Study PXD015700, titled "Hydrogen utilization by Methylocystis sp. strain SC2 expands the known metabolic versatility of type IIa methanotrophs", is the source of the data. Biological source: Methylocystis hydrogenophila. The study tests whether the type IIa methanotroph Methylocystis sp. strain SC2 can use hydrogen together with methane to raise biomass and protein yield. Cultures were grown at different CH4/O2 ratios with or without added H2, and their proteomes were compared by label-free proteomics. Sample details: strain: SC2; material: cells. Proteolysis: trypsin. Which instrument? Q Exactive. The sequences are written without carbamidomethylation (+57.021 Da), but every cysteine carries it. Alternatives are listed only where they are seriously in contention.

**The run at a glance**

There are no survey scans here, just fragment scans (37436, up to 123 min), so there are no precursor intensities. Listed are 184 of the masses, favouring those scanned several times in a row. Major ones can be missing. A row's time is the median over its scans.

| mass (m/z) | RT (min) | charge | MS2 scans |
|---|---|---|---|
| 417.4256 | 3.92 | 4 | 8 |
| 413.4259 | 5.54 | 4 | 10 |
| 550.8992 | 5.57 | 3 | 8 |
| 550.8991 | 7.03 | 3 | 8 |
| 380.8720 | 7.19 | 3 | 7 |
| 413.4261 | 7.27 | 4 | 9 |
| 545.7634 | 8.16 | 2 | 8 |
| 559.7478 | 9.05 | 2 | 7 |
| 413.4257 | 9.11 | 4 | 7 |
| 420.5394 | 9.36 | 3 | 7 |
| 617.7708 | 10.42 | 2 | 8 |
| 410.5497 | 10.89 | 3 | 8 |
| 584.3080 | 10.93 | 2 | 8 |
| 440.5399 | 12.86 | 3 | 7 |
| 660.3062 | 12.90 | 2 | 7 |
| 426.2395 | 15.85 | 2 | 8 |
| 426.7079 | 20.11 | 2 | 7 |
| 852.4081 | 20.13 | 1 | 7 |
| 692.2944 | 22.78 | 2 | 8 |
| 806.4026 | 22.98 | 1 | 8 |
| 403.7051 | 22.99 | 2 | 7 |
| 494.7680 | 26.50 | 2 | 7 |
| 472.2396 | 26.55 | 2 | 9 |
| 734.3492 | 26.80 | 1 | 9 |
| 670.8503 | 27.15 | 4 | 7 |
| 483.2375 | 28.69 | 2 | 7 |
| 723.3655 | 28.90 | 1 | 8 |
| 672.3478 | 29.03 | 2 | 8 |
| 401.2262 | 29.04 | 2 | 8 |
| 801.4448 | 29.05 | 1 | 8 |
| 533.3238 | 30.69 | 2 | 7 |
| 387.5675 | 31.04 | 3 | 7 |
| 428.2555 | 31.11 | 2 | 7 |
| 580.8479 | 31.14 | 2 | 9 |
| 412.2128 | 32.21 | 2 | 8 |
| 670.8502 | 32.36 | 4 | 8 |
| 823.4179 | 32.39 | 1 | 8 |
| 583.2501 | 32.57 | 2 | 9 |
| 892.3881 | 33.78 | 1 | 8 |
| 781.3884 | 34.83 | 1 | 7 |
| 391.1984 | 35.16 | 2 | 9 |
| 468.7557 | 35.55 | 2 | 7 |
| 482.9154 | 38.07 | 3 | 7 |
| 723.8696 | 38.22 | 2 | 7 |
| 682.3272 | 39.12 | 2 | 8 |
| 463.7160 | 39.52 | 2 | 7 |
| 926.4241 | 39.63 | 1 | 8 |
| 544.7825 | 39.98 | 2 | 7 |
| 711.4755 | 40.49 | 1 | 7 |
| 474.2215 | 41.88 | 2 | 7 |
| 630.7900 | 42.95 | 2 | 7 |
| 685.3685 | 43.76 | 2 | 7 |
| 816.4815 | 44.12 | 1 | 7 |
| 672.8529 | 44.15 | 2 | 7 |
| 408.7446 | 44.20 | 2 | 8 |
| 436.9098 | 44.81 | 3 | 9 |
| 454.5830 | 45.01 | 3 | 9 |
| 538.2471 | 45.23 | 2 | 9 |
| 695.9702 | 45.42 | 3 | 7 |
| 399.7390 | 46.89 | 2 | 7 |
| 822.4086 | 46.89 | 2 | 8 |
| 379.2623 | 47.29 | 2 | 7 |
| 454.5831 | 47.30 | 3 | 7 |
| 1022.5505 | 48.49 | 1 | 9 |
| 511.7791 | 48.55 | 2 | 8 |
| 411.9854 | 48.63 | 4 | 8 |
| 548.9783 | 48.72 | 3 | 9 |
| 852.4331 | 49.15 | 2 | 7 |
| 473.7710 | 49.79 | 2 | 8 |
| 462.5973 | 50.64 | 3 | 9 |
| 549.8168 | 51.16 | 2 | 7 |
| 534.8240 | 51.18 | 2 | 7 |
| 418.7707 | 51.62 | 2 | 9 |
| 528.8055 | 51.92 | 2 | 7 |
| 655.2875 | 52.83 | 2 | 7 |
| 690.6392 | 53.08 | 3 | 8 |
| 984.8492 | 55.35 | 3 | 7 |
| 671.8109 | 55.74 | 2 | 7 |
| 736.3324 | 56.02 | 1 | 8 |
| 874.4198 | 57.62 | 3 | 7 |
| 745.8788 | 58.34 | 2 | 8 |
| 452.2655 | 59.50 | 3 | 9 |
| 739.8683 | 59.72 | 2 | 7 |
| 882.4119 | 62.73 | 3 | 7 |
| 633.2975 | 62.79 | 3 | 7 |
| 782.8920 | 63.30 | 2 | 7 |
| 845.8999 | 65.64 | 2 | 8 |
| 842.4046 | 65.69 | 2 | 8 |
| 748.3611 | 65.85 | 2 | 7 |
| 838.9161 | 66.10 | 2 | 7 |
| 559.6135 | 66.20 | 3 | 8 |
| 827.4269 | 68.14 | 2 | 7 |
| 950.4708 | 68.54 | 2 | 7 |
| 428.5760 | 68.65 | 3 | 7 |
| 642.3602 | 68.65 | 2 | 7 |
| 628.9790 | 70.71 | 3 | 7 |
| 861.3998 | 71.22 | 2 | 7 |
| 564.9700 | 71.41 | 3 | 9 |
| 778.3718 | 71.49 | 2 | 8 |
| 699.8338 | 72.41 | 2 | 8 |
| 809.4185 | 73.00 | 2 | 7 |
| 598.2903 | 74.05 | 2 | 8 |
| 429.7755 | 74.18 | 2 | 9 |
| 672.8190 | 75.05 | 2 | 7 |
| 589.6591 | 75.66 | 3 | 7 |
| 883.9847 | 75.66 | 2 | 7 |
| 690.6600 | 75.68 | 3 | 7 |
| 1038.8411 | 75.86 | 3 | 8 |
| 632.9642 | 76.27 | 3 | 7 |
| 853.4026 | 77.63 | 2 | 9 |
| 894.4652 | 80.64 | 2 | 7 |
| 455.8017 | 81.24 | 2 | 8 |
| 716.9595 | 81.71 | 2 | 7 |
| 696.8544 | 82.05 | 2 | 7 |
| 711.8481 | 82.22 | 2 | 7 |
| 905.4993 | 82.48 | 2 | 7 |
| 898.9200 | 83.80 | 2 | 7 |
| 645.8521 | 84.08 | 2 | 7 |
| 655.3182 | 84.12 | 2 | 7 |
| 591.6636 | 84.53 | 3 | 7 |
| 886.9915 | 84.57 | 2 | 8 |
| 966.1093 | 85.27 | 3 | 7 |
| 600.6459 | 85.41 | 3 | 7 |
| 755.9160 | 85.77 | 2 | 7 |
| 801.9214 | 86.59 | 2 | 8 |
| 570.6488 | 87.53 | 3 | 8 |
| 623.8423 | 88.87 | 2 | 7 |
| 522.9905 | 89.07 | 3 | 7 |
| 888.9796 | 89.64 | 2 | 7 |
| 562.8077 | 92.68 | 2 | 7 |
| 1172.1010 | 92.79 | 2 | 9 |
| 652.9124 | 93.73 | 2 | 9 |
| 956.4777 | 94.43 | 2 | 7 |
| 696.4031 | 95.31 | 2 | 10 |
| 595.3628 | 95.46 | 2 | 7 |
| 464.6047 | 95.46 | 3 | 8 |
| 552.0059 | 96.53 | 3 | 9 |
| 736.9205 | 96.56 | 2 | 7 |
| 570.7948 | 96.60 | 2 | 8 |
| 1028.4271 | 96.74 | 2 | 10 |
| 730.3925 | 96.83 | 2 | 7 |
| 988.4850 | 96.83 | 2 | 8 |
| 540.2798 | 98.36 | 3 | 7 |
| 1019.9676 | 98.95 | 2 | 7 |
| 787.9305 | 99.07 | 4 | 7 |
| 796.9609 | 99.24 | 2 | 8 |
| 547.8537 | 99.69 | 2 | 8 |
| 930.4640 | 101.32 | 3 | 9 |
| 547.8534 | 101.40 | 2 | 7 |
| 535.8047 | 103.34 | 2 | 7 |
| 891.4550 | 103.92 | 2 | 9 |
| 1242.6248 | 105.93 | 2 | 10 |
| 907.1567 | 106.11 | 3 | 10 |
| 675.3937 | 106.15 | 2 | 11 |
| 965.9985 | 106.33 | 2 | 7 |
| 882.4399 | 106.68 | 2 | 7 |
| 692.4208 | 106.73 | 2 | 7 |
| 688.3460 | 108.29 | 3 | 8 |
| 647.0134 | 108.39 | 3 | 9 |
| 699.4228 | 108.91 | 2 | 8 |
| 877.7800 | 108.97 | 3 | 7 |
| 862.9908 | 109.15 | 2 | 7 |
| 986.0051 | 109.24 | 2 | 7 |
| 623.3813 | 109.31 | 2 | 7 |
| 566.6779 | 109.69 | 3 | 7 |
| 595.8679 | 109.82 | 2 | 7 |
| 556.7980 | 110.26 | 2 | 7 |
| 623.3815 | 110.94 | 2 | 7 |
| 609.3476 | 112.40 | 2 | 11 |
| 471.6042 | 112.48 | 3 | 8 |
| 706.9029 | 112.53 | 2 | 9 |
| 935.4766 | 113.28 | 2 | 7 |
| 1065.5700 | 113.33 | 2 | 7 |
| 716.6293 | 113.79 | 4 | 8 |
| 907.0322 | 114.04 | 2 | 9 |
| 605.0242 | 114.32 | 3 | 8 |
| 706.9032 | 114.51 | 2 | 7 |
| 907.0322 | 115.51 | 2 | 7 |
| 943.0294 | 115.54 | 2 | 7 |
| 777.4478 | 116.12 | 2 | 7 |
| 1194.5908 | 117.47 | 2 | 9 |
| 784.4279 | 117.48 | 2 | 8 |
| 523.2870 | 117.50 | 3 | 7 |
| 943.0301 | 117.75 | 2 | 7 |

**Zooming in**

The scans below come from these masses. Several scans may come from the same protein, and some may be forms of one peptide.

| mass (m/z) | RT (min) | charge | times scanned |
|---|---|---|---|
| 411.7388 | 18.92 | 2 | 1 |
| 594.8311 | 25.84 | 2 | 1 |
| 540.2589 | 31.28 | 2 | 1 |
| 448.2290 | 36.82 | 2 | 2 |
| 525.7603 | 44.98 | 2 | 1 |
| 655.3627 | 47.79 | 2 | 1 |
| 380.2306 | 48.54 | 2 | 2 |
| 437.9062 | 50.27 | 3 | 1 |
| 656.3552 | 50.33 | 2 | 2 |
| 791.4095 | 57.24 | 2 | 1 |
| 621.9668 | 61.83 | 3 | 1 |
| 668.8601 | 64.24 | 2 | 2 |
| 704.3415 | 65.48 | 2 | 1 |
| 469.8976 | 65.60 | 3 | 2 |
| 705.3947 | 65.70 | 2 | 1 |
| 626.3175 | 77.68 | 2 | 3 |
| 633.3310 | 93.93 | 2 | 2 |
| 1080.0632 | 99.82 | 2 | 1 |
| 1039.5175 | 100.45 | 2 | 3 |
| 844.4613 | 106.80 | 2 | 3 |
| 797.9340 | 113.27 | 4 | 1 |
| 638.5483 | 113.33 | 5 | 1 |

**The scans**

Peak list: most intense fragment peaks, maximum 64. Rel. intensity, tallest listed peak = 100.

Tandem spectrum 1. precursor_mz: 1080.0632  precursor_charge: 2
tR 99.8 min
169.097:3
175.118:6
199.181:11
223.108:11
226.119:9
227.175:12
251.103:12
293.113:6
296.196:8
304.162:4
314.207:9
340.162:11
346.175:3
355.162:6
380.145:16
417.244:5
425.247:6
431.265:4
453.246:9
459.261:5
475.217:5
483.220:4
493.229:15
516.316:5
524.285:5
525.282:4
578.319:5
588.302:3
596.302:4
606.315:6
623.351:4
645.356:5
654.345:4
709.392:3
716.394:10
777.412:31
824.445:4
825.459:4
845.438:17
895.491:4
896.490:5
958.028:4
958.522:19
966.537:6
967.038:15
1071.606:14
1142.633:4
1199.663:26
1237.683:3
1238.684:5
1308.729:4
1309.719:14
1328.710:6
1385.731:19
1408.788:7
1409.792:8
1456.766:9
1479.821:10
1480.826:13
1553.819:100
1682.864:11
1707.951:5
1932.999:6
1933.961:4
Shortlist:
- LLSYEPAGEGALVEAEILER - 0.99
From: a variant or close relative of UDP-N-acetylmuramoyl-tripeptide--D-alanyl-D-alanine ligase (murF, A0A3G8M6W2, Methylocystis rosea)
Annotation: 169.10 is internal-PA | 175.12 is y1 | 199.18 is a2 | 223.11 is internal-SY-CO | 226.12 is internal-PAG | 227.18 is b2 | 251.10 is internal-SY | 293.11 is internal-YE | 296.20 is b3-H2O | 304.16 is y2 | 314.21 is b3 | 355.16 is internal-EPAG | 380.15 is internal-SYE | 417.24 is y3 | 459.26 is b4-H2O | 483.22 is internal-PAGEGA | 493.23 is internal-LSYE | 578.32 is a5 | 588.30 is b5-H2O | 606.32 is b5 | 777.41 is y15^2 | 958.52 is y8 | 1071.61 is y9 | 1142.63 is y10 | 1199.66 is y11 | 1328.71 is y12 | 1385.73 is y13 | 1456.77 is y14 | 1553.82 is y15 | 1682.86 is y16

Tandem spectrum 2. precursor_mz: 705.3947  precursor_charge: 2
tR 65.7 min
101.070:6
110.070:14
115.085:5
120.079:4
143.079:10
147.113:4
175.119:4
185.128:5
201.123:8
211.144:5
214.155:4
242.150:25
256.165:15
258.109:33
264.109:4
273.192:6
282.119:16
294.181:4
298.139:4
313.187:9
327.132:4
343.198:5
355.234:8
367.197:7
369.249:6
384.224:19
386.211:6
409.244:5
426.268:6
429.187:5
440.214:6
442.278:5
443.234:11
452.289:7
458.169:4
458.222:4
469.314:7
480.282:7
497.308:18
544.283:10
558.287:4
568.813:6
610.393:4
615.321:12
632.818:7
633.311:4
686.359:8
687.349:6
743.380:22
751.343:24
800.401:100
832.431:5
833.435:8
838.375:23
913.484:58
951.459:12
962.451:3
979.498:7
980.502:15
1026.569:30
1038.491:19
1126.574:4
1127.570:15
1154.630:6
Shortlist:
- AALQLLGGAATGPGGR - 0.99
From: UDP-N-acetylmuramoyl-tripeptide--D-alanyl-D-alanine ligase (murF, A0A3G8M6W2, Methylocystis rosea)
Annotation: 101.07 is immonium Q | 115.09 is a2 | 143.08 is b2 | 175.12 is y1 | 185.13 is internal-AL | 214.16 is internal-LQ-CO | 242.15 is internal-LQ | 256.17 is b3 | 313.19 is internal-ALQ | 355.23 is internal-LQL | 367.20 is b4-NH3 | 384.22 is b4 | 386.21 is y4 | 426.27 is internal-ALQL | 443.23 is y5 | 469.31 is a5 | 480.28 is b5-NH3 | 497.31 is b5 | 544.28 is y6 | 568.81 is y13-H2O^2 | 610.39 is b6 | 615.32 is y7 | 686.36 is y8 | 743.38 is y9 | 800.40 is y10 | 913.48 is y11 | 1026.57 is y12 | 1154.63 is y13
Likely co-fragmented peptide: SGHFFFNEPIGR/2 at m/z 704.34, with 282.12 is b3 | 429.19 is b4 | 442.28 is y4 | 832.43 is y7 | 979.50 is y8 | 1126.57 is y9

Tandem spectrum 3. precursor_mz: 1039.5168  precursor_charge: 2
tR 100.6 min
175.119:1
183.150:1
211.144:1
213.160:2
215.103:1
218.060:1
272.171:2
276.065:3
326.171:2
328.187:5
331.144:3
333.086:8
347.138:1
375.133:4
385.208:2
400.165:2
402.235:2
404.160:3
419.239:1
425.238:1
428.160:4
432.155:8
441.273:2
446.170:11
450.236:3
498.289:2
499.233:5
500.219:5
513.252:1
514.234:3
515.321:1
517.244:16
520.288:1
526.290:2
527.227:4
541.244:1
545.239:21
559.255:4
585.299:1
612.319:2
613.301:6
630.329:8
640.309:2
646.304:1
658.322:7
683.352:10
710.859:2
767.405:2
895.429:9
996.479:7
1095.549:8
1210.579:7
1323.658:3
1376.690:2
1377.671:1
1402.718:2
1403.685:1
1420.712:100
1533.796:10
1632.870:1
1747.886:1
Shortlist: unknown

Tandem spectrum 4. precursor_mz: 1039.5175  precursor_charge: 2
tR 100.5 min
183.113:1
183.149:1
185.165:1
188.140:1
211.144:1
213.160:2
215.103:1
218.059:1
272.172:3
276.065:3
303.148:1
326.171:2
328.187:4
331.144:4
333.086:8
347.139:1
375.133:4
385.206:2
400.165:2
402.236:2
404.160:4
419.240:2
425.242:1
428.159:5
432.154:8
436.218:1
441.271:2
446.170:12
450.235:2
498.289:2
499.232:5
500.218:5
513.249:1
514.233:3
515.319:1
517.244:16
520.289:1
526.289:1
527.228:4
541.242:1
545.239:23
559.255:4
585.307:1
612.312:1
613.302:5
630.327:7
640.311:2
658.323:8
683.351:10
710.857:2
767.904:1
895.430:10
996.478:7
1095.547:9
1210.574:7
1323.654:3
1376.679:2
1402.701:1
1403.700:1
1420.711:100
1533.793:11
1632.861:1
Shortlist: no confident match

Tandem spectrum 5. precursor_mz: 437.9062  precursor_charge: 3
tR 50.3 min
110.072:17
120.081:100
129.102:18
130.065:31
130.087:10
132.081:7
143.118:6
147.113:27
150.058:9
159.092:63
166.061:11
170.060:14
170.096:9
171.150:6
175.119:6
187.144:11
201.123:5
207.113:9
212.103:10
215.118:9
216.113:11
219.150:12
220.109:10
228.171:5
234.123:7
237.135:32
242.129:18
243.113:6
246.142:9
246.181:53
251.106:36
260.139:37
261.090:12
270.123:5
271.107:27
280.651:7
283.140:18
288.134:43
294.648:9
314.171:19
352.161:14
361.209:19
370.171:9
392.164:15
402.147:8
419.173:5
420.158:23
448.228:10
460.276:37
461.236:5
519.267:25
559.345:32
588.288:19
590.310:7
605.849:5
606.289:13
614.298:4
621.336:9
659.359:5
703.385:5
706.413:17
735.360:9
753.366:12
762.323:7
Shortlist:
- VHPNASFVVDVK - 0.99
From: Phosphomannomutase/phosphoglucomutase (EHO51_05065, A0A3G8M3C4, Methylocystis rosea)
Annotation: 110.07 is immonium H | 120.08 is immonium F | 129.10 is y1-H2O | 130.09 is y1-NH3 | 147.11 is y1 | 212.10 is internal-PN | 228.17 is y2-H2O | 237.14 is b2 | 246.18 is y2 | 260.14 is b5^2 | 283.14 is internal-PNA | 294.65 is b6-H2O^2 | 314.17 is internal-VVD | 361.21 is y3 | 370.17 is internal-PNAS | 448.23 is b4 | 460.28 is y4 | 461.24 is internal-FVVD | 519.27 is b5 | 559.35 is y5 | 588.29 is b6-H2O | 706.41 is y6 | 735.36 is b7-H2O | 753.37 is b7

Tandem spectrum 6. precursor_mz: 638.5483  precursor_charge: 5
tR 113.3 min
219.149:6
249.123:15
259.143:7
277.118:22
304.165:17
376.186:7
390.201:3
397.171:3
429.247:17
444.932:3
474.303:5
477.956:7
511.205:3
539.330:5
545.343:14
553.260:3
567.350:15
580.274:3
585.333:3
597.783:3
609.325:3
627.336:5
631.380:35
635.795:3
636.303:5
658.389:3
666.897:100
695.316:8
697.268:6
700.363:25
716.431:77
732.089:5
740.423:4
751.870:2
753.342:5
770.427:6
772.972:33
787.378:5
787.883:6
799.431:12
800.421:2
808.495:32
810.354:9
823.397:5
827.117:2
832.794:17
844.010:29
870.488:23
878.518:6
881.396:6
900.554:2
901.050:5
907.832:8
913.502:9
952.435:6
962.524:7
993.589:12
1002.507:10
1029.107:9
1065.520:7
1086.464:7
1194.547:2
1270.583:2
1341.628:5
Shortlist:
- FGVFELGMNHAGEIAALVAQVRPHVAVVTR - 0.99
From: UDP-N-acetylmuramoyl-tripeptide--D-alanyl-D-alanine ligase (murF, A0A3G8M6W2, Methylocystis rosea)
Annotation: 249.12 is internal-FE-CO | 259.14 is y2-NH3 | 277.12 is internal-FE | 304.17 is b3 | 376.19 is internal-VFE | 390.20 is internal-FEL | 444.93 is y12^3 | 474.30 is y4 | 477.96 is y13^3 | 539.33 is y15^3 | 545.34 is y5 | 567.35 is y10^2 | 580.27 is b5 | 631.38 is y11^2 | 658.39 is y12-NH3^2 | 666.90 is y12^2 | 695.32 is b13^2 | 716.43 is y13^2 | 732.09 is y21^3 | 772.97 is y14^2 | 787.38 is b15^2 | 787.88 is b15^2 iso1 | 808.50 is y15^2 | 832.79 is y24^3 | 844.01 is y16^2 | 870.49 is y25^3 | 878.52 is y8 | 900.55 is y17^2 | 901.05 is y17^2 iso1 | 913.50 is y26^3 | 962.52 is y27^3 | 993.59 is y19^2 | 1029.11 is y20^2

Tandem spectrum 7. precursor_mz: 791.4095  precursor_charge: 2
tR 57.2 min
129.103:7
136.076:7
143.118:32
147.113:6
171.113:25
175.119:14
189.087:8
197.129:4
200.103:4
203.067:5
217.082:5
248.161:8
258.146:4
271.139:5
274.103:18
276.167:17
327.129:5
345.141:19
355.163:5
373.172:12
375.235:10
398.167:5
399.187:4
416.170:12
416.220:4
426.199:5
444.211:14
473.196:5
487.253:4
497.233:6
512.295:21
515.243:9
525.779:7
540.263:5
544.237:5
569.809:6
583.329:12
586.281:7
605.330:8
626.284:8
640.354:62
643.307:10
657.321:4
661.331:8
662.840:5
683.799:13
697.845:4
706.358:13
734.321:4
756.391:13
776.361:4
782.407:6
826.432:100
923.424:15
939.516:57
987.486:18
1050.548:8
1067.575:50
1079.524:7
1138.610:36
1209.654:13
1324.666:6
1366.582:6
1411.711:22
Shortlist:
- AVSDAAQLWGAHVTR - 0.99
From: Paraslipin (F7D13_10315, A0ABX6EHY8, Methylocystis rosea)
Annotation: 143.12 is a2 | 171.11 is b2 | 175.12 is y1 | 200.10 is internal-AQ | 203.07 is internal-SD | 258.15 is b3 | 271.14 is internal-AAQ | 274.10 is internal-SDA | 276.17 is y2 | 345.14 is internal-SDAA | 355.16 is b4-H2O | 373.17 is b4 | 375.24 is y3 | 426.20 is b5-H2O | 444.21 is b5 | 487.25 is a6 | 497.23 is b6-H2O | 512.30 is y4 | 515.24 is b6 | 525.78 is y9-NH3^2 | 569.81 is y10^2 | 583.33 is y5 | 605.33 is y11^2 | 626.28 is b7-NH3 | 640.35 is y6 | 643.31 is b7 | 662.84 is y12^2 | 697.85 is y13-NH3^2 | 706.36 is y13^2 | 756.39 is b8 | 782.41 is parent-H2O^2 | 826.43 is y7 | 939.52 is y8 | 1050.55 is y9-NH3 | 1067.58 is y9 | 1138.61 is y10 | 1209.65 is y11 | 1324.67 is y12 | 1411.71 is y13

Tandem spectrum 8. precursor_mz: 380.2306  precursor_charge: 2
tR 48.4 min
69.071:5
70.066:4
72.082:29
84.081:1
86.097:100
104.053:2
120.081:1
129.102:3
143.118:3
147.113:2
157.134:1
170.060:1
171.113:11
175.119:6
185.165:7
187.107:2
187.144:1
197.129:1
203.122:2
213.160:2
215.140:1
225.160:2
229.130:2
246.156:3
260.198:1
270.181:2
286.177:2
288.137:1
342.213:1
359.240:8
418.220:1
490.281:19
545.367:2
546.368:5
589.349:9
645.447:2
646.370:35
Shortlist:
- IGVMLAR - 0.99
From: Phosphomannomutase/phosphoglucomutase (EHO51_05065, A0A3G8M3C4, Methylocystis rosea)
Annotation: 72.08 is immonium V | 86.10 is immonium L/I | 104.05 is immonium M | 143.12 is a2 | 171.11 is b2 | 175.12 is y1 | 229.13 is y2-NH3 | 246.16 is y2 | 270.18 is b3 | 288.14 is internal-GVM | 342.21 is y3-NH3 | 359.24 is y3 | 490.28 is y4 | 589.35 is y5 | 646.37 is y6

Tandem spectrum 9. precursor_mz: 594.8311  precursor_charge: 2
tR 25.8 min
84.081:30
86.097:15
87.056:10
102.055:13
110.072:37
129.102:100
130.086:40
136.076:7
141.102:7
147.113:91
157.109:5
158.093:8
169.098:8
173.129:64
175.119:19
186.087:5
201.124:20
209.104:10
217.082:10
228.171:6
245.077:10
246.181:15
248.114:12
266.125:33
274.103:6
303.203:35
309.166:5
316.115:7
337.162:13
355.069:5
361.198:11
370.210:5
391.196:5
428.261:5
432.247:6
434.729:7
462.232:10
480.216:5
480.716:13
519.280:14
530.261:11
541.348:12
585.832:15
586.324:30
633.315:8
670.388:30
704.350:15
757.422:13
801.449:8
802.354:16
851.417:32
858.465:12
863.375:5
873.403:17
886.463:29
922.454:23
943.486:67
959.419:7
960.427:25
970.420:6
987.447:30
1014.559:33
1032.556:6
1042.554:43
Shortlist:
- RATVLESEGVK - 0.99
From: Paraslipin (F7D13_10315, A0ABX6EHY8, Methylocystis rosea)
Annotation: 84.08 is immonium K-NH3 | 86.10 is immonium L/I | 102.06 is immonium E | 129.10 is y1-H2O | 130.09 is y1-NH3 | 147.11 is y1 | 173.13 is internal-TV-CO | 201.12 is internal-TV | 217.08 is internal-ES | 228.17 is y2-H2O | 246.18 is y2 | 274.10 is internal-SEG | 303.20 is y3 | 370.21 is b7-H2O^2 | 428.26 is b4 | 432.25 is y4 | 434.73 is b8-H2O^2 | 519.28 is y5 | 541.35 is b5 | 585.83 is parent-H2O^2 | 586.32 is parent-NH3^2 | 670.39 is b6 | 757.42 is b7 | 858.47 is a8 | 886.46 is b8 | 943.49 is b9 | 1014.56 is a10 | 1032.56 is y10 | 1042.55 is b10

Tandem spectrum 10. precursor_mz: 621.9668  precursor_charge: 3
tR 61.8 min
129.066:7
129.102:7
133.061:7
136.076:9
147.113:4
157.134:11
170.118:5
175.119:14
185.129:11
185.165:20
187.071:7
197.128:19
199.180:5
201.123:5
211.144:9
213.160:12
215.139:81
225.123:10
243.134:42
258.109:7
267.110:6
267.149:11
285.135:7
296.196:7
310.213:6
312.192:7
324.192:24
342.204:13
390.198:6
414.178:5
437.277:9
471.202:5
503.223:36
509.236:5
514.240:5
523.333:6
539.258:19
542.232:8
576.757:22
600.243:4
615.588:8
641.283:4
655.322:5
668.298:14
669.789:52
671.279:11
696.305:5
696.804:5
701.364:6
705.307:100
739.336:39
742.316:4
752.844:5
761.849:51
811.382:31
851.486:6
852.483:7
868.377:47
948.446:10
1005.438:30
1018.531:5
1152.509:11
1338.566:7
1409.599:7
Shortlist:
- EIVLAGEFHEAEGGSYR - 0.99
From: Phosphomannomutase/phosphoglucomutase (EHO51_05065, A0A3G8M3C4, Methylocystis rosea)
Annotation: 129.07 is internal-AG | 136.08 is immonium Y | 157.13 is internal-LA-CO | 175.12 is y1 | 185.13 is internal-LA | 185.17 is internal-IV-CO | 187.07 is internal-GE | 213.16 is internal-IV | 215.14 is a2 | 225.12 is b2-H2O | 243.13 is b2 | 258.11 is internal-AGE | 267.11 is internal-HE | 285.14 is internal-FH | 324.19 is b3-H2O | 342.20 is b3 | 414.18 is internal-EFH | 437.28 is b4-H2O | 471.20 is internal-GEFH | 503.22 is y9^2 | 539.26 is y5 | 576.76 is y10^2 | 641.28 is y11^2 | 668.30 is y6 | 669.79 is y12^2 | 696.31 is y13-H2O^2 | 696.80 is y13-H2O^2 iso1 | 705.31 is y13^2 | 739.34 is y7 | 752.84 is y14-H2O^2 | 761.85 is y14^2 | 811.38 is y15^2 | 868.38 is y8 | 1005.44 is y9 | 1152.51 is y10 | 1338.57 is y12 | 1409.60 is y13

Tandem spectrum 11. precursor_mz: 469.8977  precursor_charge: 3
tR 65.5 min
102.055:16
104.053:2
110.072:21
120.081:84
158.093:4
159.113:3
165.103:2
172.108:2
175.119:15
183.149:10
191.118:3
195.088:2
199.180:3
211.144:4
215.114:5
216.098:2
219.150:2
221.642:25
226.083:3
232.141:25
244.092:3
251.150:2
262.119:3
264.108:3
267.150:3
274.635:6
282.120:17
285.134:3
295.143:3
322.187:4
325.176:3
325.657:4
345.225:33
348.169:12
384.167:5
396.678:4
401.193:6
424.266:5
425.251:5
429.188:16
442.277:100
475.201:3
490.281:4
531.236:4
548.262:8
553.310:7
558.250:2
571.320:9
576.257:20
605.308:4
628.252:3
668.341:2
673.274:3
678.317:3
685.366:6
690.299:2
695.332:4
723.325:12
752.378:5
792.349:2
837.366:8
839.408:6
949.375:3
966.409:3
Shortlist:
- SGHFFFNEPIGR - 0.99
From: Phosphomannomutase/phosphoglucomutase (EHO51_05065, A0A3G8M3C4, Methylocystis rosea)
Annotation: 102.06 is immonium E | 110.07 is immonium H | 120.08 is immonium F | 158.09 is y1-NH3 | 175.12 is y1 | 183.15 is internal-PI-CO | 195.09 is internal-GH | 211.14 is internal-PI | 215.11 is y2-NH3 | 216.10 is internal-NE-CO | 221.64 is y4^2 | 226.08 is internal-NE-H2O | 232.14 is y2 | 244.09 is internal-NE | 262.12 is internal-FN | 264.11 is b3-H2O | 267.15 is internal-FF-CO | 282.12 is b3 | 285.13 is internal-HF | 295.14 is internal-FF | 345.23 is y3 | 401.19 is a4 | 424.27 is y4-H2O | 425.25 is y4-NH3 | 429.19 is b4 | 442.28 is y4 | 548.26 is a5 | 553.31 is y5-H2O | 558.25 is b5-H2O | 571.32 is y5 | 576.26 is b5 | 668.34 is y6-NH3 | 685.37 is y6 | 695.33 is a6 | 723.33 is b6 | 837.37 is b7 | 966.41 is b8

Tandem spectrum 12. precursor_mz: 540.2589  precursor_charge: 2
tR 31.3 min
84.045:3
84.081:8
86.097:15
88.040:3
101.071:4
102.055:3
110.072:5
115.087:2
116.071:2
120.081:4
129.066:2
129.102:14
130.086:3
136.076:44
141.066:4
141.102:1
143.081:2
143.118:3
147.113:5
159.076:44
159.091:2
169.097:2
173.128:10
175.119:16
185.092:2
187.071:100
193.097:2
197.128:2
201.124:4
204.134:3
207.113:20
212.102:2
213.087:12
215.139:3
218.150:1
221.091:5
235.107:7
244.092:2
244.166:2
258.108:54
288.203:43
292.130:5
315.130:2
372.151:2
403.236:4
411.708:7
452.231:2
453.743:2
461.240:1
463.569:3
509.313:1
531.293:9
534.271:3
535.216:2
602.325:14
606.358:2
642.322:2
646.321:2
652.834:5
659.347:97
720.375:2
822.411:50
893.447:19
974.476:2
Shortlist:
- DAAYGAQDIR - 0.99
From: Paraslipin (F7D13_10315, A0ABX6EHY8, Methylocystis rosea)
Annotation: 84.05 is immonium Q-NH3 | 86.10 is immonium L/I | 88.04 is a1 | 101.07 is immonium Q | 115.09 is internal-AA-CO | 129.07 is internal-GA | 136.08 is immonium Y | 143.08 is internal-AA | 159.08 is a2 | 175.12 is y1 | 187.07 is b2 | 193.10 is internal-YG-CO | 207.11 is internal-AY-CO | 221.09 is internal-YG | 235.11 is internal-AY | 244.09 is internal-QD | 258.11 is b3 | 288.20 is y2 | 292.13 is internal-AYG | 315.13 is internal-AQD | 372.15 is internal-GAQD | 411.71 is y7^2 | 531.29 is y4 | 602.33 is y5 | 642.32 is y6-NH3 | 659.35 is y6 | 822.41 is y7 | 893.45 is y8

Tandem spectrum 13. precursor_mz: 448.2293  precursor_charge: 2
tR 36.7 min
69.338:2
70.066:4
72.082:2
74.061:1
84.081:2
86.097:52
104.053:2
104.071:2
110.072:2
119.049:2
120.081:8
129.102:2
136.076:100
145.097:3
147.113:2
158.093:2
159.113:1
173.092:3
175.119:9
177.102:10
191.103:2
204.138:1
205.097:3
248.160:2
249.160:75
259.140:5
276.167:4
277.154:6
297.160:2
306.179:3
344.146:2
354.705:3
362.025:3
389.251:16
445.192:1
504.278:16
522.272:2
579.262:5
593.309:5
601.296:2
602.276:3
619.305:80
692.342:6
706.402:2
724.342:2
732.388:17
Shortlist:
- YIDDLTR - 0.99
From: Phosphomannomutase/phosphoglucomutase (EHO51_05065, A0A3G8M3C4, Methylocystis rosea)
Annotation: 74.06 is immonium T | 86.10 is immonium L/I | 136.08 is immonium Y | 158.09 is y1-NH3 | 175.12 is y1 | 249.16 is a2 | 276.17 is y2 | 277.15 is b2 | 344.15 is internal-IDD | 389.25 is y3 | 445.19 is internal-DDLT | 504.28 is y4 | 601.30 is y5-H2O | 602.28 is b5-H2O | 619.31 is y5 | 732.39 is y6

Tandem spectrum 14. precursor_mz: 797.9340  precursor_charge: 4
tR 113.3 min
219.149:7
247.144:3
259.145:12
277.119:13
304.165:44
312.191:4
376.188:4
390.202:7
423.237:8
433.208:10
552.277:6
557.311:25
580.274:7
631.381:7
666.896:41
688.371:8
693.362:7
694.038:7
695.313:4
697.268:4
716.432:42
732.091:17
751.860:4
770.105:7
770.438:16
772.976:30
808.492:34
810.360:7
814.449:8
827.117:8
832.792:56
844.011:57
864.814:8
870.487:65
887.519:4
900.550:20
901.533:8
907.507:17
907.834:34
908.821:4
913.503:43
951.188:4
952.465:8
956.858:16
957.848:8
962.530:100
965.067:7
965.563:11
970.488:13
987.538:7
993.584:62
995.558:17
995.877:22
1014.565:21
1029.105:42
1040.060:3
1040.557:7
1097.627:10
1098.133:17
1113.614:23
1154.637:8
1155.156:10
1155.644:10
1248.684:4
The same neutral mass as scan 6, at another charge and at about the same time. The peaks in common include scan 6's y17^2, y19^2, y20^2, y21^3, y24^3, y25^3, y26^3 and y27^3.
Shortlist:
- FGVFELGMNHAGEIAALVAQVRPHVAVVTR - 0.99
From: UDP-N-acetylmuramoyl-tripeptide--D-alanyl-D-alanine ligase (murF, A0A3G8M6W2, Methylocystis rosea)
Annotation: 219.15 is internal-VF-CO | 247.14 is internal-VF | 277.12 is internal-FE | 304.17 is b3 | 376.19 is internal-VFE | 390.20 is internal-FEL | 433.21 is internal-GVFE | 580.27 is b5 | 631.38 is y11^2 | 666.90 is y12^2 | 693.36 is b6 | 695.31 is b13^2 | 716.43 is y13^2 | 732.09 is y21^3 | 751.86 is b14^2 | 770.11 is y22^3 | 770.44 is y22^3 iso1 | 772.98 is y14^2 | 808.49 is y15^2 | 832.79 is y24^3 | 844.01 is y16^2 | 870.49 is y25^3 | 900.55 is y17^2 | 913.50 is y26^3 | 962.53 is y27^3 | 965.07 is y18^2 | 965.56 is y18^2 iso1 | 993.58 is y19^2 | 1014.57 is y29^3 | 1029.11 is y20^2 | 1097.63 is y21^2 | 1098.13 is y21^2 iso1 | 1248.68 is y24^2

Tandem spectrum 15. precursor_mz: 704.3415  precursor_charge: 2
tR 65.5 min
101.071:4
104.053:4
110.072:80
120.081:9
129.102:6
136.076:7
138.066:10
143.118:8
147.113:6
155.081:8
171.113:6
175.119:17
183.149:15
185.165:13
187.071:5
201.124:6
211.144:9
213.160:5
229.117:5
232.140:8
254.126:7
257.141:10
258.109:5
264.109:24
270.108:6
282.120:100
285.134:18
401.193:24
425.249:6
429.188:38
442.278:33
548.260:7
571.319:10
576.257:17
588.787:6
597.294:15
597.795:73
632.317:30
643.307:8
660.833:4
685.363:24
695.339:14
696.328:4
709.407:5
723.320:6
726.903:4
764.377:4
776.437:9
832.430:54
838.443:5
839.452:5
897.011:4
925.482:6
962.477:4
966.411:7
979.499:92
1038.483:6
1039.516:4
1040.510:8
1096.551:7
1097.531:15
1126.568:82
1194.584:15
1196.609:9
The same neutral mass as scan 11, in a different charge state and at about the same time. Shared peaks include that scan's b5, b6, b8, y1, y2, y4, y5 and y6.
Shortlist:
- SGHFFFNEPIGR - 0.99
From: Phosphomannomutase/phosphoglucomutase (EHO51_05065, A0A3G8M3C4, Methylocystis rosea)
Annotation: 110.07 is immonium H | 120.08 is immonium F | 143.12 is internal-IG-CO | 171.11 is internal-IG | 175.12 is y1 | 183.15 is internal-PI-CO | 211.14 is internal-PI | 232.14 is y2 | 254.13 is a3 | 257.14 is internal-HF-CO | 264.11 is b3-H2O | 282.12 is b3 | 285.13 is internal-HF | 401.19 is a4 | 425.25 is y4-NH3 | 429.19 is b4 | 442.28 is y4 | 548.26 is a5 | 571.32 is y5 | 576.26 is b5 | 632.32 is y10^2 | 660.83 is y11^2 | 685.36 is y6 | 695.34 is parent-H2O^2 | 723.32 is b6 | 832.43 is y7 | 962.48 is y8-NH3 | 966.41 is b8 | 979.50 is y8 | 1126.57 is y9

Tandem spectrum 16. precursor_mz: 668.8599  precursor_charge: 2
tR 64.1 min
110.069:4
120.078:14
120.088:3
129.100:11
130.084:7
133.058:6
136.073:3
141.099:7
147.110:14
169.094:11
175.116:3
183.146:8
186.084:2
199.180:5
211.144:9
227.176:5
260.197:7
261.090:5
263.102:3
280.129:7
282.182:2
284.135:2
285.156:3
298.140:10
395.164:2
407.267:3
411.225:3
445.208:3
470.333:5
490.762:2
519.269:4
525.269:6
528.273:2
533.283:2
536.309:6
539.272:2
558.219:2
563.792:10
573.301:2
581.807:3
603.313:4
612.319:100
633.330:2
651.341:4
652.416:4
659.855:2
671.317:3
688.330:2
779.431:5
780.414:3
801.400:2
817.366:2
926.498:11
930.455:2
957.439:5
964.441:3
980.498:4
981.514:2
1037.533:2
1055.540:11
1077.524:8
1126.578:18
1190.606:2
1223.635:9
Shortlist: not identified

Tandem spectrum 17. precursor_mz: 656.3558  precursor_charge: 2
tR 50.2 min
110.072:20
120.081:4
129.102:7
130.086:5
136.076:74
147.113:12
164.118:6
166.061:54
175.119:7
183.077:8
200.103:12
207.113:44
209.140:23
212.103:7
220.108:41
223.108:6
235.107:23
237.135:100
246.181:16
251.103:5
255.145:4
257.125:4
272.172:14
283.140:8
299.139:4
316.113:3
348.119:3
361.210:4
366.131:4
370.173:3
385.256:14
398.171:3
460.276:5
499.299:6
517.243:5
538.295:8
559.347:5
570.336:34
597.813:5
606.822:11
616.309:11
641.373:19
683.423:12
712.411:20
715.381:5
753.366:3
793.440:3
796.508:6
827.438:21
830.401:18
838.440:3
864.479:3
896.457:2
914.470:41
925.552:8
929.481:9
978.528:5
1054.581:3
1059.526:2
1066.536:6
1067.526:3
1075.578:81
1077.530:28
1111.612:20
The same neutral mass as scan 5, in a different charge state and at about the same time. Shared peaks include that scan's b2, b7, y1, y2, y3, y4 and y5.
Shortlist:
- VHPNASFVVDVK - 0.99
From: Phosphomannomutase/phosphoglucomutase (EHO51_05065, A0A3G8M3C4, Methylocystis rosea)
Annotation: 110.07 is immonium H | 120.08 is immonium F | 129.10 is y1-H2O | 130.09 is y1-NH3 | 147.11 is y1 | 209.14 is a2 | 237.14 is b2 | 246.18 is y2 | 283.14 is internal-PNA | 361.21 is y3 | 370.17 is internal-PNAS | 460.28 is y4 | 517.24 is internal-PNASF | 538.30 is y10^2 | 559.35 is y5 | 597.81 is y11-H2O^2 | 606.82 is y11^2 | 616.31 is internal-PNASFV | 753.37 is b7 | 793.44 is y7 | 864.48 is y8 | 978.53 is y9 | 1066.54 is b10 | 1075.58 is y10

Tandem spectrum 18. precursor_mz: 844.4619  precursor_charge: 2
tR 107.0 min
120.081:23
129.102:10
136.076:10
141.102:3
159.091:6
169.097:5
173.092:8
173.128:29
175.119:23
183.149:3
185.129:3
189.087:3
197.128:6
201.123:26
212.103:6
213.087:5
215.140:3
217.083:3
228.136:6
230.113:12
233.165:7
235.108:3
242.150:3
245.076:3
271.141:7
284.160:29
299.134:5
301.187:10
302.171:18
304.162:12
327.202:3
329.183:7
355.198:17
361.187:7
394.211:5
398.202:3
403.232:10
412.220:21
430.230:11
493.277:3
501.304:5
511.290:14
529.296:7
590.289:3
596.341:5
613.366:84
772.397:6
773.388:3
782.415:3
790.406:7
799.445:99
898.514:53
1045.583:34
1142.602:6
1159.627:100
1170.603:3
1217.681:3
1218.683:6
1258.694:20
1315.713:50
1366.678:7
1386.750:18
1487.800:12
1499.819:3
Shortlist:
- SLTAGVNFVWPIVER - 0.99
From: Paraslipin (F7D13_10315, A0ABX6EHY8, Methylocystis rosea)
Annotation: 120.08 is immonium F | 159.09 is immonium W | 173.09 is internal-TA | 173.13 is a2 | 175.12 is y1 | 197.13 is internal-LT-H2O | 201.12 is b2 | 212.10 is internal-TAG-H2O | 215.14 is internal-LT | 228.14 is internal-AGV | 230.11 is internal-TAG | 271.14 is internal-GVN | 284.16 is b3-H2O | 302.17 is b3 | 304.16 is y2 | 329.18 is internal-TAGV | 355.20 is b4-H2O | 361.19 is internal-VNF | 403.23 is y3 | 412.22 is b5-H2O | 430.23 is b5 | 501.30 is a6 | 511.29 is b6-H2O | 529.30 is b6 | 596.34 is y5-NH3 | 613.37 is y5 | 772.40 is b8-H2O | 773.39 is b8-NH3 | 782.42 is y6-NH3 | 790.41 is b8 | 799.45 is y6 | 898.51 is y7 | 1045.58 is y8 | 1142.60 is y9-NH3 | 1159.63 is y9 | 1258.69 is y10 | 1315.71 is y11 | 1386.75 is y12 | 1487.80 is y13

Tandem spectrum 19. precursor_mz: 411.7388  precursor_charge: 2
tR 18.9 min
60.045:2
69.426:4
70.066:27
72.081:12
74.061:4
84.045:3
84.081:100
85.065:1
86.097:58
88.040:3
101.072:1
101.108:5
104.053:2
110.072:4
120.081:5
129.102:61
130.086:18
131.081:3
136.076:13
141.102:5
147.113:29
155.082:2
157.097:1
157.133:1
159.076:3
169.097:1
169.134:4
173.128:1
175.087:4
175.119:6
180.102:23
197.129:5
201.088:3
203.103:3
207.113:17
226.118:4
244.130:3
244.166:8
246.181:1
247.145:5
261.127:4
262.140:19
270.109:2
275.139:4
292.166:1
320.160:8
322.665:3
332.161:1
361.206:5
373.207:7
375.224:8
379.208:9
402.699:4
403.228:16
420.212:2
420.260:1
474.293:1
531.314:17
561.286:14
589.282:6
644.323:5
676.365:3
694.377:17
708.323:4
Shortlist:
- KYGVIDK - 0.99
From: Phosphomannomutase/phosphoglucomutase (EHO51_05065, A0A3G8M3C4, Methylocystis rosea)
Annotation: 72.08 is immonium V | 84.08 is immonium K-NH3 | 86.10 is immonium L/I | 88.04 is immonium D | 101.11 is a1 | 129.10 is y1-H2O | 130.09 is y1-NH3 | 136.08 is immonium Y | 147.11 is y1 | 244.13 is y2-H2O | 262.14 is y2 | 275.14 is b2-NH3 | 292.17 is b2 | 320.16 is internal-YGV | 332.16 is b3-NH3 | 375.22 is y3 | 403.23 is parent-NH3^2 | 474.29 is y4 | 531.31 is y5 | 676.37 is b6 | 694.38 is y6

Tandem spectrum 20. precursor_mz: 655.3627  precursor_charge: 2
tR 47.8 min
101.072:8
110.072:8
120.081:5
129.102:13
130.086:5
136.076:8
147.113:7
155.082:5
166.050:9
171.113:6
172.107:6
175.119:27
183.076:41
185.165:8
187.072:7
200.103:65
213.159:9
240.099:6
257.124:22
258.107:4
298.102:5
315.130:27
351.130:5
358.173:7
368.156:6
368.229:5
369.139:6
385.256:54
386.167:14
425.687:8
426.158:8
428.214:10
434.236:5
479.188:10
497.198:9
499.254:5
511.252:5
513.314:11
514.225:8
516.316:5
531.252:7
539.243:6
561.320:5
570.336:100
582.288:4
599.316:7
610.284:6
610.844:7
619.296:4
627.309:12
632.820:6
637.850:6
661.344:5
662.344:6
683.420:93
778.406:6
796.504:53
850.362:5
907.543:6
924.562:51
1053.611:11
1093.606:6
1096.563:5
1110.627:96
Shortlist:
- AQGEQIIGQPIR - 0.99
From: Phosphomannomutase/phosphoglucomutase (EHO51_05065, A0A3G8M3C4, Methylocystis rosea)
Annotation: 101.07 is immonium Q | 171.11 is internal-IG | 172.11 is a2 | 175.12 is y1 | 183.08 is b2-NH3 | 187.07 is internal-GE | 200.10 is b2 | 240.10 is b3-NH3 | 257.12 is b3 | 258.11 is internal-EQ | 315.13 is internal-QGE | 358.17 is a4 | 368.16 is b4-H2O | 368.23 is y3-NH3 | 369.14 is b4-NH3 | 385.26 is y3 | 386.17 is b4 | 428.21 is internal-GEQI | 497.20 is b5-NH3 | 513.31 is y4 | 514.23 is b5 | 570.34 is y5 | 599.32 is a6 | 610.28 is b6-NH3 | 610.84 is y11-H2O^2 | 627.31 is b6 | 683.42 is y6 | 796.50 is y7 | 907.54 is y8-NH3 | 924.56 is y8 | 1053.61 is y9 | 1093.61 is y10-NH3 | 1110.63 is y10

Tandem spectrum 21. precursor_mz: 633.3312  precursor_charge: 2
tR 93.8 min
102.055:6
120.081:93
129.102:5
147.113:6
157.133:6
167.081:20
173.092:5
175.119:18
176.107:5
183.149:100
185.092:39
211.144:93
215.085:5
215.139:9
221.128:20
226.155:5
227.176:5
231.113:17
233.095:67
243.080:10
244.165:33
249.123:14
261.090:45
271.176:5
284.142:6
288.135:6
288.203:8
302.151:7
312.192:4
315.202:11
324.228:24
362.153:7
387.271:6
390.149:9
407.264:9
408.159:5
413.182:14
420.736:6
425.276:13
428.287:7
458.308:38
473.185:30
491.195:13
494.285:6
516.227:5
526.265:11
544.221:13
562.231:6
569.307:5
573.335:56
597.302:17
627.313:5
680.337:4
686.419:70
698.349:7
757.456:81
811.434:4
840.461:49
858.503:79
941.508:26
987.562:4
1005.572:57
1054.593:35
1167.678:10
Shortlist: no peptide assigned

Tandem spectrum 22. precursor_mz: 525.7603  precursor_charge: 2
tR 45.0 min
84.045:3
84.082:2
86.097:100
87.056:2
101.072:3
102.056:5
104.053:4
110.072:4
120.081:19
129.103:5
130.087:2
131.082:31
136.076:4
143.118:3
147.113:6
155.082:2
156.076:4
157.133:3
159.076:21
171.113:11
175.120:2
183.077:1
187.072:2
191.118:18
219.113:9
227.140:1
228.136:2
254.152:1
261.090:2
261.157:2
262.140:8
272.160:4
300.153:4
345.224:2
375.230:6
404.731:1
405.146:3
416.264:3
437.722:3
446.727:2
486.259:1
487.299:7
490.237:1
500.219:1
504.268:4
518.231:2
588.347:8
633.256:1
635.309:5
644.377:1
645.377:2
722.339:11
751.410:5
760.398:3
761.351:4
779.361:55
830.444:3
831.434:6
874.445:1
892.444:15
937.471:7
Shortlist:
- SAIGSMELDK - 0.99
From: Paraslipin (F7D13_10315, A0ABX6EHY8, Methylocystis rosea)
Annotation: 84.05 is immonium E-H2O | 84.08 is immonium K-NH3 | 86.10 is immonium L/I | 102.06 is immonium E | 104.05 is immonium M | 129.10 is y1-H2O | 130.09 is y1-NH3 | 131.08 is a2 | 147.11 is y1 | 159.08 is b2 | 254.15 is b3-H2O | 261.09 is internal-ME | 262.14 is y2 | 272.16 is b3 | 405.15 is internal-GSME | 437.72 is y8-H2O^2 | 446.73 is y8^2 | 486.26 is y4-H2O | 504.27 is y4 | 635.31 is y5 | 722.34 is y6 | 761.35 is y7-H2O | 779.36 is y7 | 892.44 is y8
Likely co-fragmented peptide: LGEYTAAGLR/2 at m/z 525.78, with 171.11 is b2 | 175.12 is y1 | 300.15 is b3 | 345.22 is y3 | 416.26 is y4 | 487.30 is y5 | 588.35 is y6 | 751.41 is y7 | 937.47 is y9

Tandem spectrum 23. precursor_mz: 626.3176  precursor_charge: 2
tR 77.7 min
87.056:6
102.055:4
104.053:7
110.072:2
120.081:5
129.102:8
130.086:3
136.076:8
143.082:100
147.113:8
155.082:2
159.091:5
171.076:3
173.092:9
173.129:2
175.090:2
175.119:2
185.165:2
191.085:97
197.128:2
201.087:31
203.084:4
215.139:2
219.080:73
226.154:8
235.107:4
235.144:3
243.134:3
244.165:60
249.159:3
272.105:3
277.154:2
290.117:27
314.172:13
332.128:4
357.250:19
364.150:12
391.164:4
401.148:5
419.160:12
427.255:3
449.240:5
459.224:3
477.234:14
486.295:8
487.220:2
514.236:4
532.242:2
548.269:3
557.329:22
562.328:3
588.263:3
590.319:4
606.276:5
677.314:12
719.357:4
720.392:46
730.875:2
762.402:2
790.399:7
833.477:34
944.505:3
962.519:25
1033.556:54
Shortlist:
- SMAELYAELPK - 0.99
From: Phosphomannomutase/phosphoglucomutase (EHO51_05065, A0A3G8M3C4, Methylocystis rosea)
Annotation: 102.06 is immonium E | 104.05 is immonium M | 129.10 is y1-H2O | 130.09 is y1-NH3 | 136.08 is immonium Y | 147.11 is y1 | 173.09 is internal-AE-CO | 175.09 is internal-MA-CO | 191.09 is a2 | 201.09 is internal-AE | 203.08 is internal-MA | 215.14 is internal-EL-CO | 219.08 is b2 | 226.15 is y2-H2O | 235.11 is internal-YA | 243.13 is internal-EL | 244.17 is y2 | 249.16 is internal-LY-CO | 272.11 is b3-H2O | 277.15 is internal-LY | 290.12 is b3 | 314.17 is internal-AEL | 332.13 is internal-MAE | 357.25 is y3 | 364.15 is internal-YAE | 391.16 is a4 | 401.15 is b4-H2O | 419.16 is b4 | 477.23 is internal-AELY | 486.30 is y4 | 514.24 is b5-H2O | 532.24 is b5 | 557.33 is y5 | 720.39 is y6 | 833.48 is y7 | 944.51 is y8-H2O | 962.52 is y8 | 1033.56 is y9

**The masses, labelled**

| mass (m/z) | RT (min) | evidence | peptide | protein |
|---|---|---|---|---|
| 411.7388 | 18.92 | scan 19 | KYGVIDK | Phosphomannomutase/phosphoglucomutase (A0A3G8M3C4) |
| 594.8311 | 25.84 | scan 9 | RATVLESEGVK | Paraslipin (A0ABX6EHY8) |
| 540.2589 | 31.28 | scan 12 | DAAYGAQDIR | Paraslipin (A0ABX6EHY8) |
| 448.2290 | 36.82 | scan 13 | YIDDLTR | Phosphomannomutase/phosphoglucomutase (A0A3G8M3C4) |
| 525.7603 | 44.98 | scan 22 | SAIGSMELDK | Paraslipin (A0ABX6EHY8) |
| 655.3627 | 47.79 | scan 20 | AQGEQIIGQPIR | Phosphomannomutase/phosphoglucomutase (A0A3G8M3C4) |
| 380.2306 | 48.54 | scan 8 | IGVMLAR | Phosphomannomutase/phosphoglucomutase (A0A3G8M3C4) |
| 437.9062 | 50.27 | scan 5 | VHPNASFVVDVK | Phosphomannomutase/phosphoglucomutase (A0A3G8M3C4) |
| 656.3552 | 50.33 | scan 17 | VHPNASFVVDVK | Phosphomannomutase/phosphoglucomutase (A0A3G8M3C4) |
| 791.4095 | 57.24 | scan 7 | AVSDAAQLWGAHVTR | Paraslipin (A0ABX6EHY8) |
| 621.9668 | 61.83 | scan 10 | EIVLAGEFHEAEGGSYR | Phosphomannomutase/phosphoglucomutase (A0A3G8M3C4) |
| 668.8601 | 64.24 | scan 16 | unknown | - |
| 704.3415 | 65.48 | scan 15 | SGHFFFNEPIGR | Phosphomannomutase/phosphoglucomutase (A0A3G8M3C4) |
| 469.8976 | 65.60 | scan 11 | SGHFFFNEPIGR | Phosphomannomutase/phosphoglucomutase (A0A3G8M3C4) |
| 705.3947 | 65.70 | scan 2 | AALQLLGGAATGPGGR | murF |
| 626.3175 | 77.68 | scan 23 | SMAELYAELPK | Phosphomannomutase/phosphoglucomutase (A0A3G8M3C4) |
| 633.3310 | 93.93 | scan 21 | unknown | - |
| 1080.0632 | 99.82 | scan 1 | LLSYEPAGEGALVEAEILER | a variant or close relative of murF |
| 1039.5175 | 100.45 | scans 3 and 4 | unknown | - |
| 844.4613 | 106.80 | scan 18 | SLTAGVNFVWPIVER | Paraslipin (A0ABX6EHY8) |
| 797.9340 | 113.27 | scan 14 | FGVFELGMNHAGEIAALVAQVRPHVAVVTR | murF |
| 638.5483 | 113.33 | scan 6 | FGVFELGMNHAGEIAALVAQVRPHVAVVTR | murF |

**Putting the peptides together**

- Scans 1, 2, 6 and 14: 3 peptides of UDP-N-acetylmuramoyl-tripeptide--D-alanyl-D-alanine ligase (murF, A0A3G8M6W2, Methylocystis rosea) or of its close relatives.
- Scans 5, 8, 10, 11, 13, 15, 17, 19, 20 and 23: 8 peptides of Phosphomannomutase/phosphoglucomutase (EHO51_05065, A0A3G8M3C4, Methylocystis rosea). These scans cover residues 151-167, 176-182, 280-286, 291-302, 346-357, 380-390, 406-412 and 422-433 of its 499 residues.
- Scans 7, 9, 12, 18 and 22: 5 peptides of Paraslipin (F7D13_10315, A0ABX6EHY8, Methylocystis rosea). These scans cover residues 70-84, 126-135, 148-157, 172-186 and 213-223 of its 329 residues.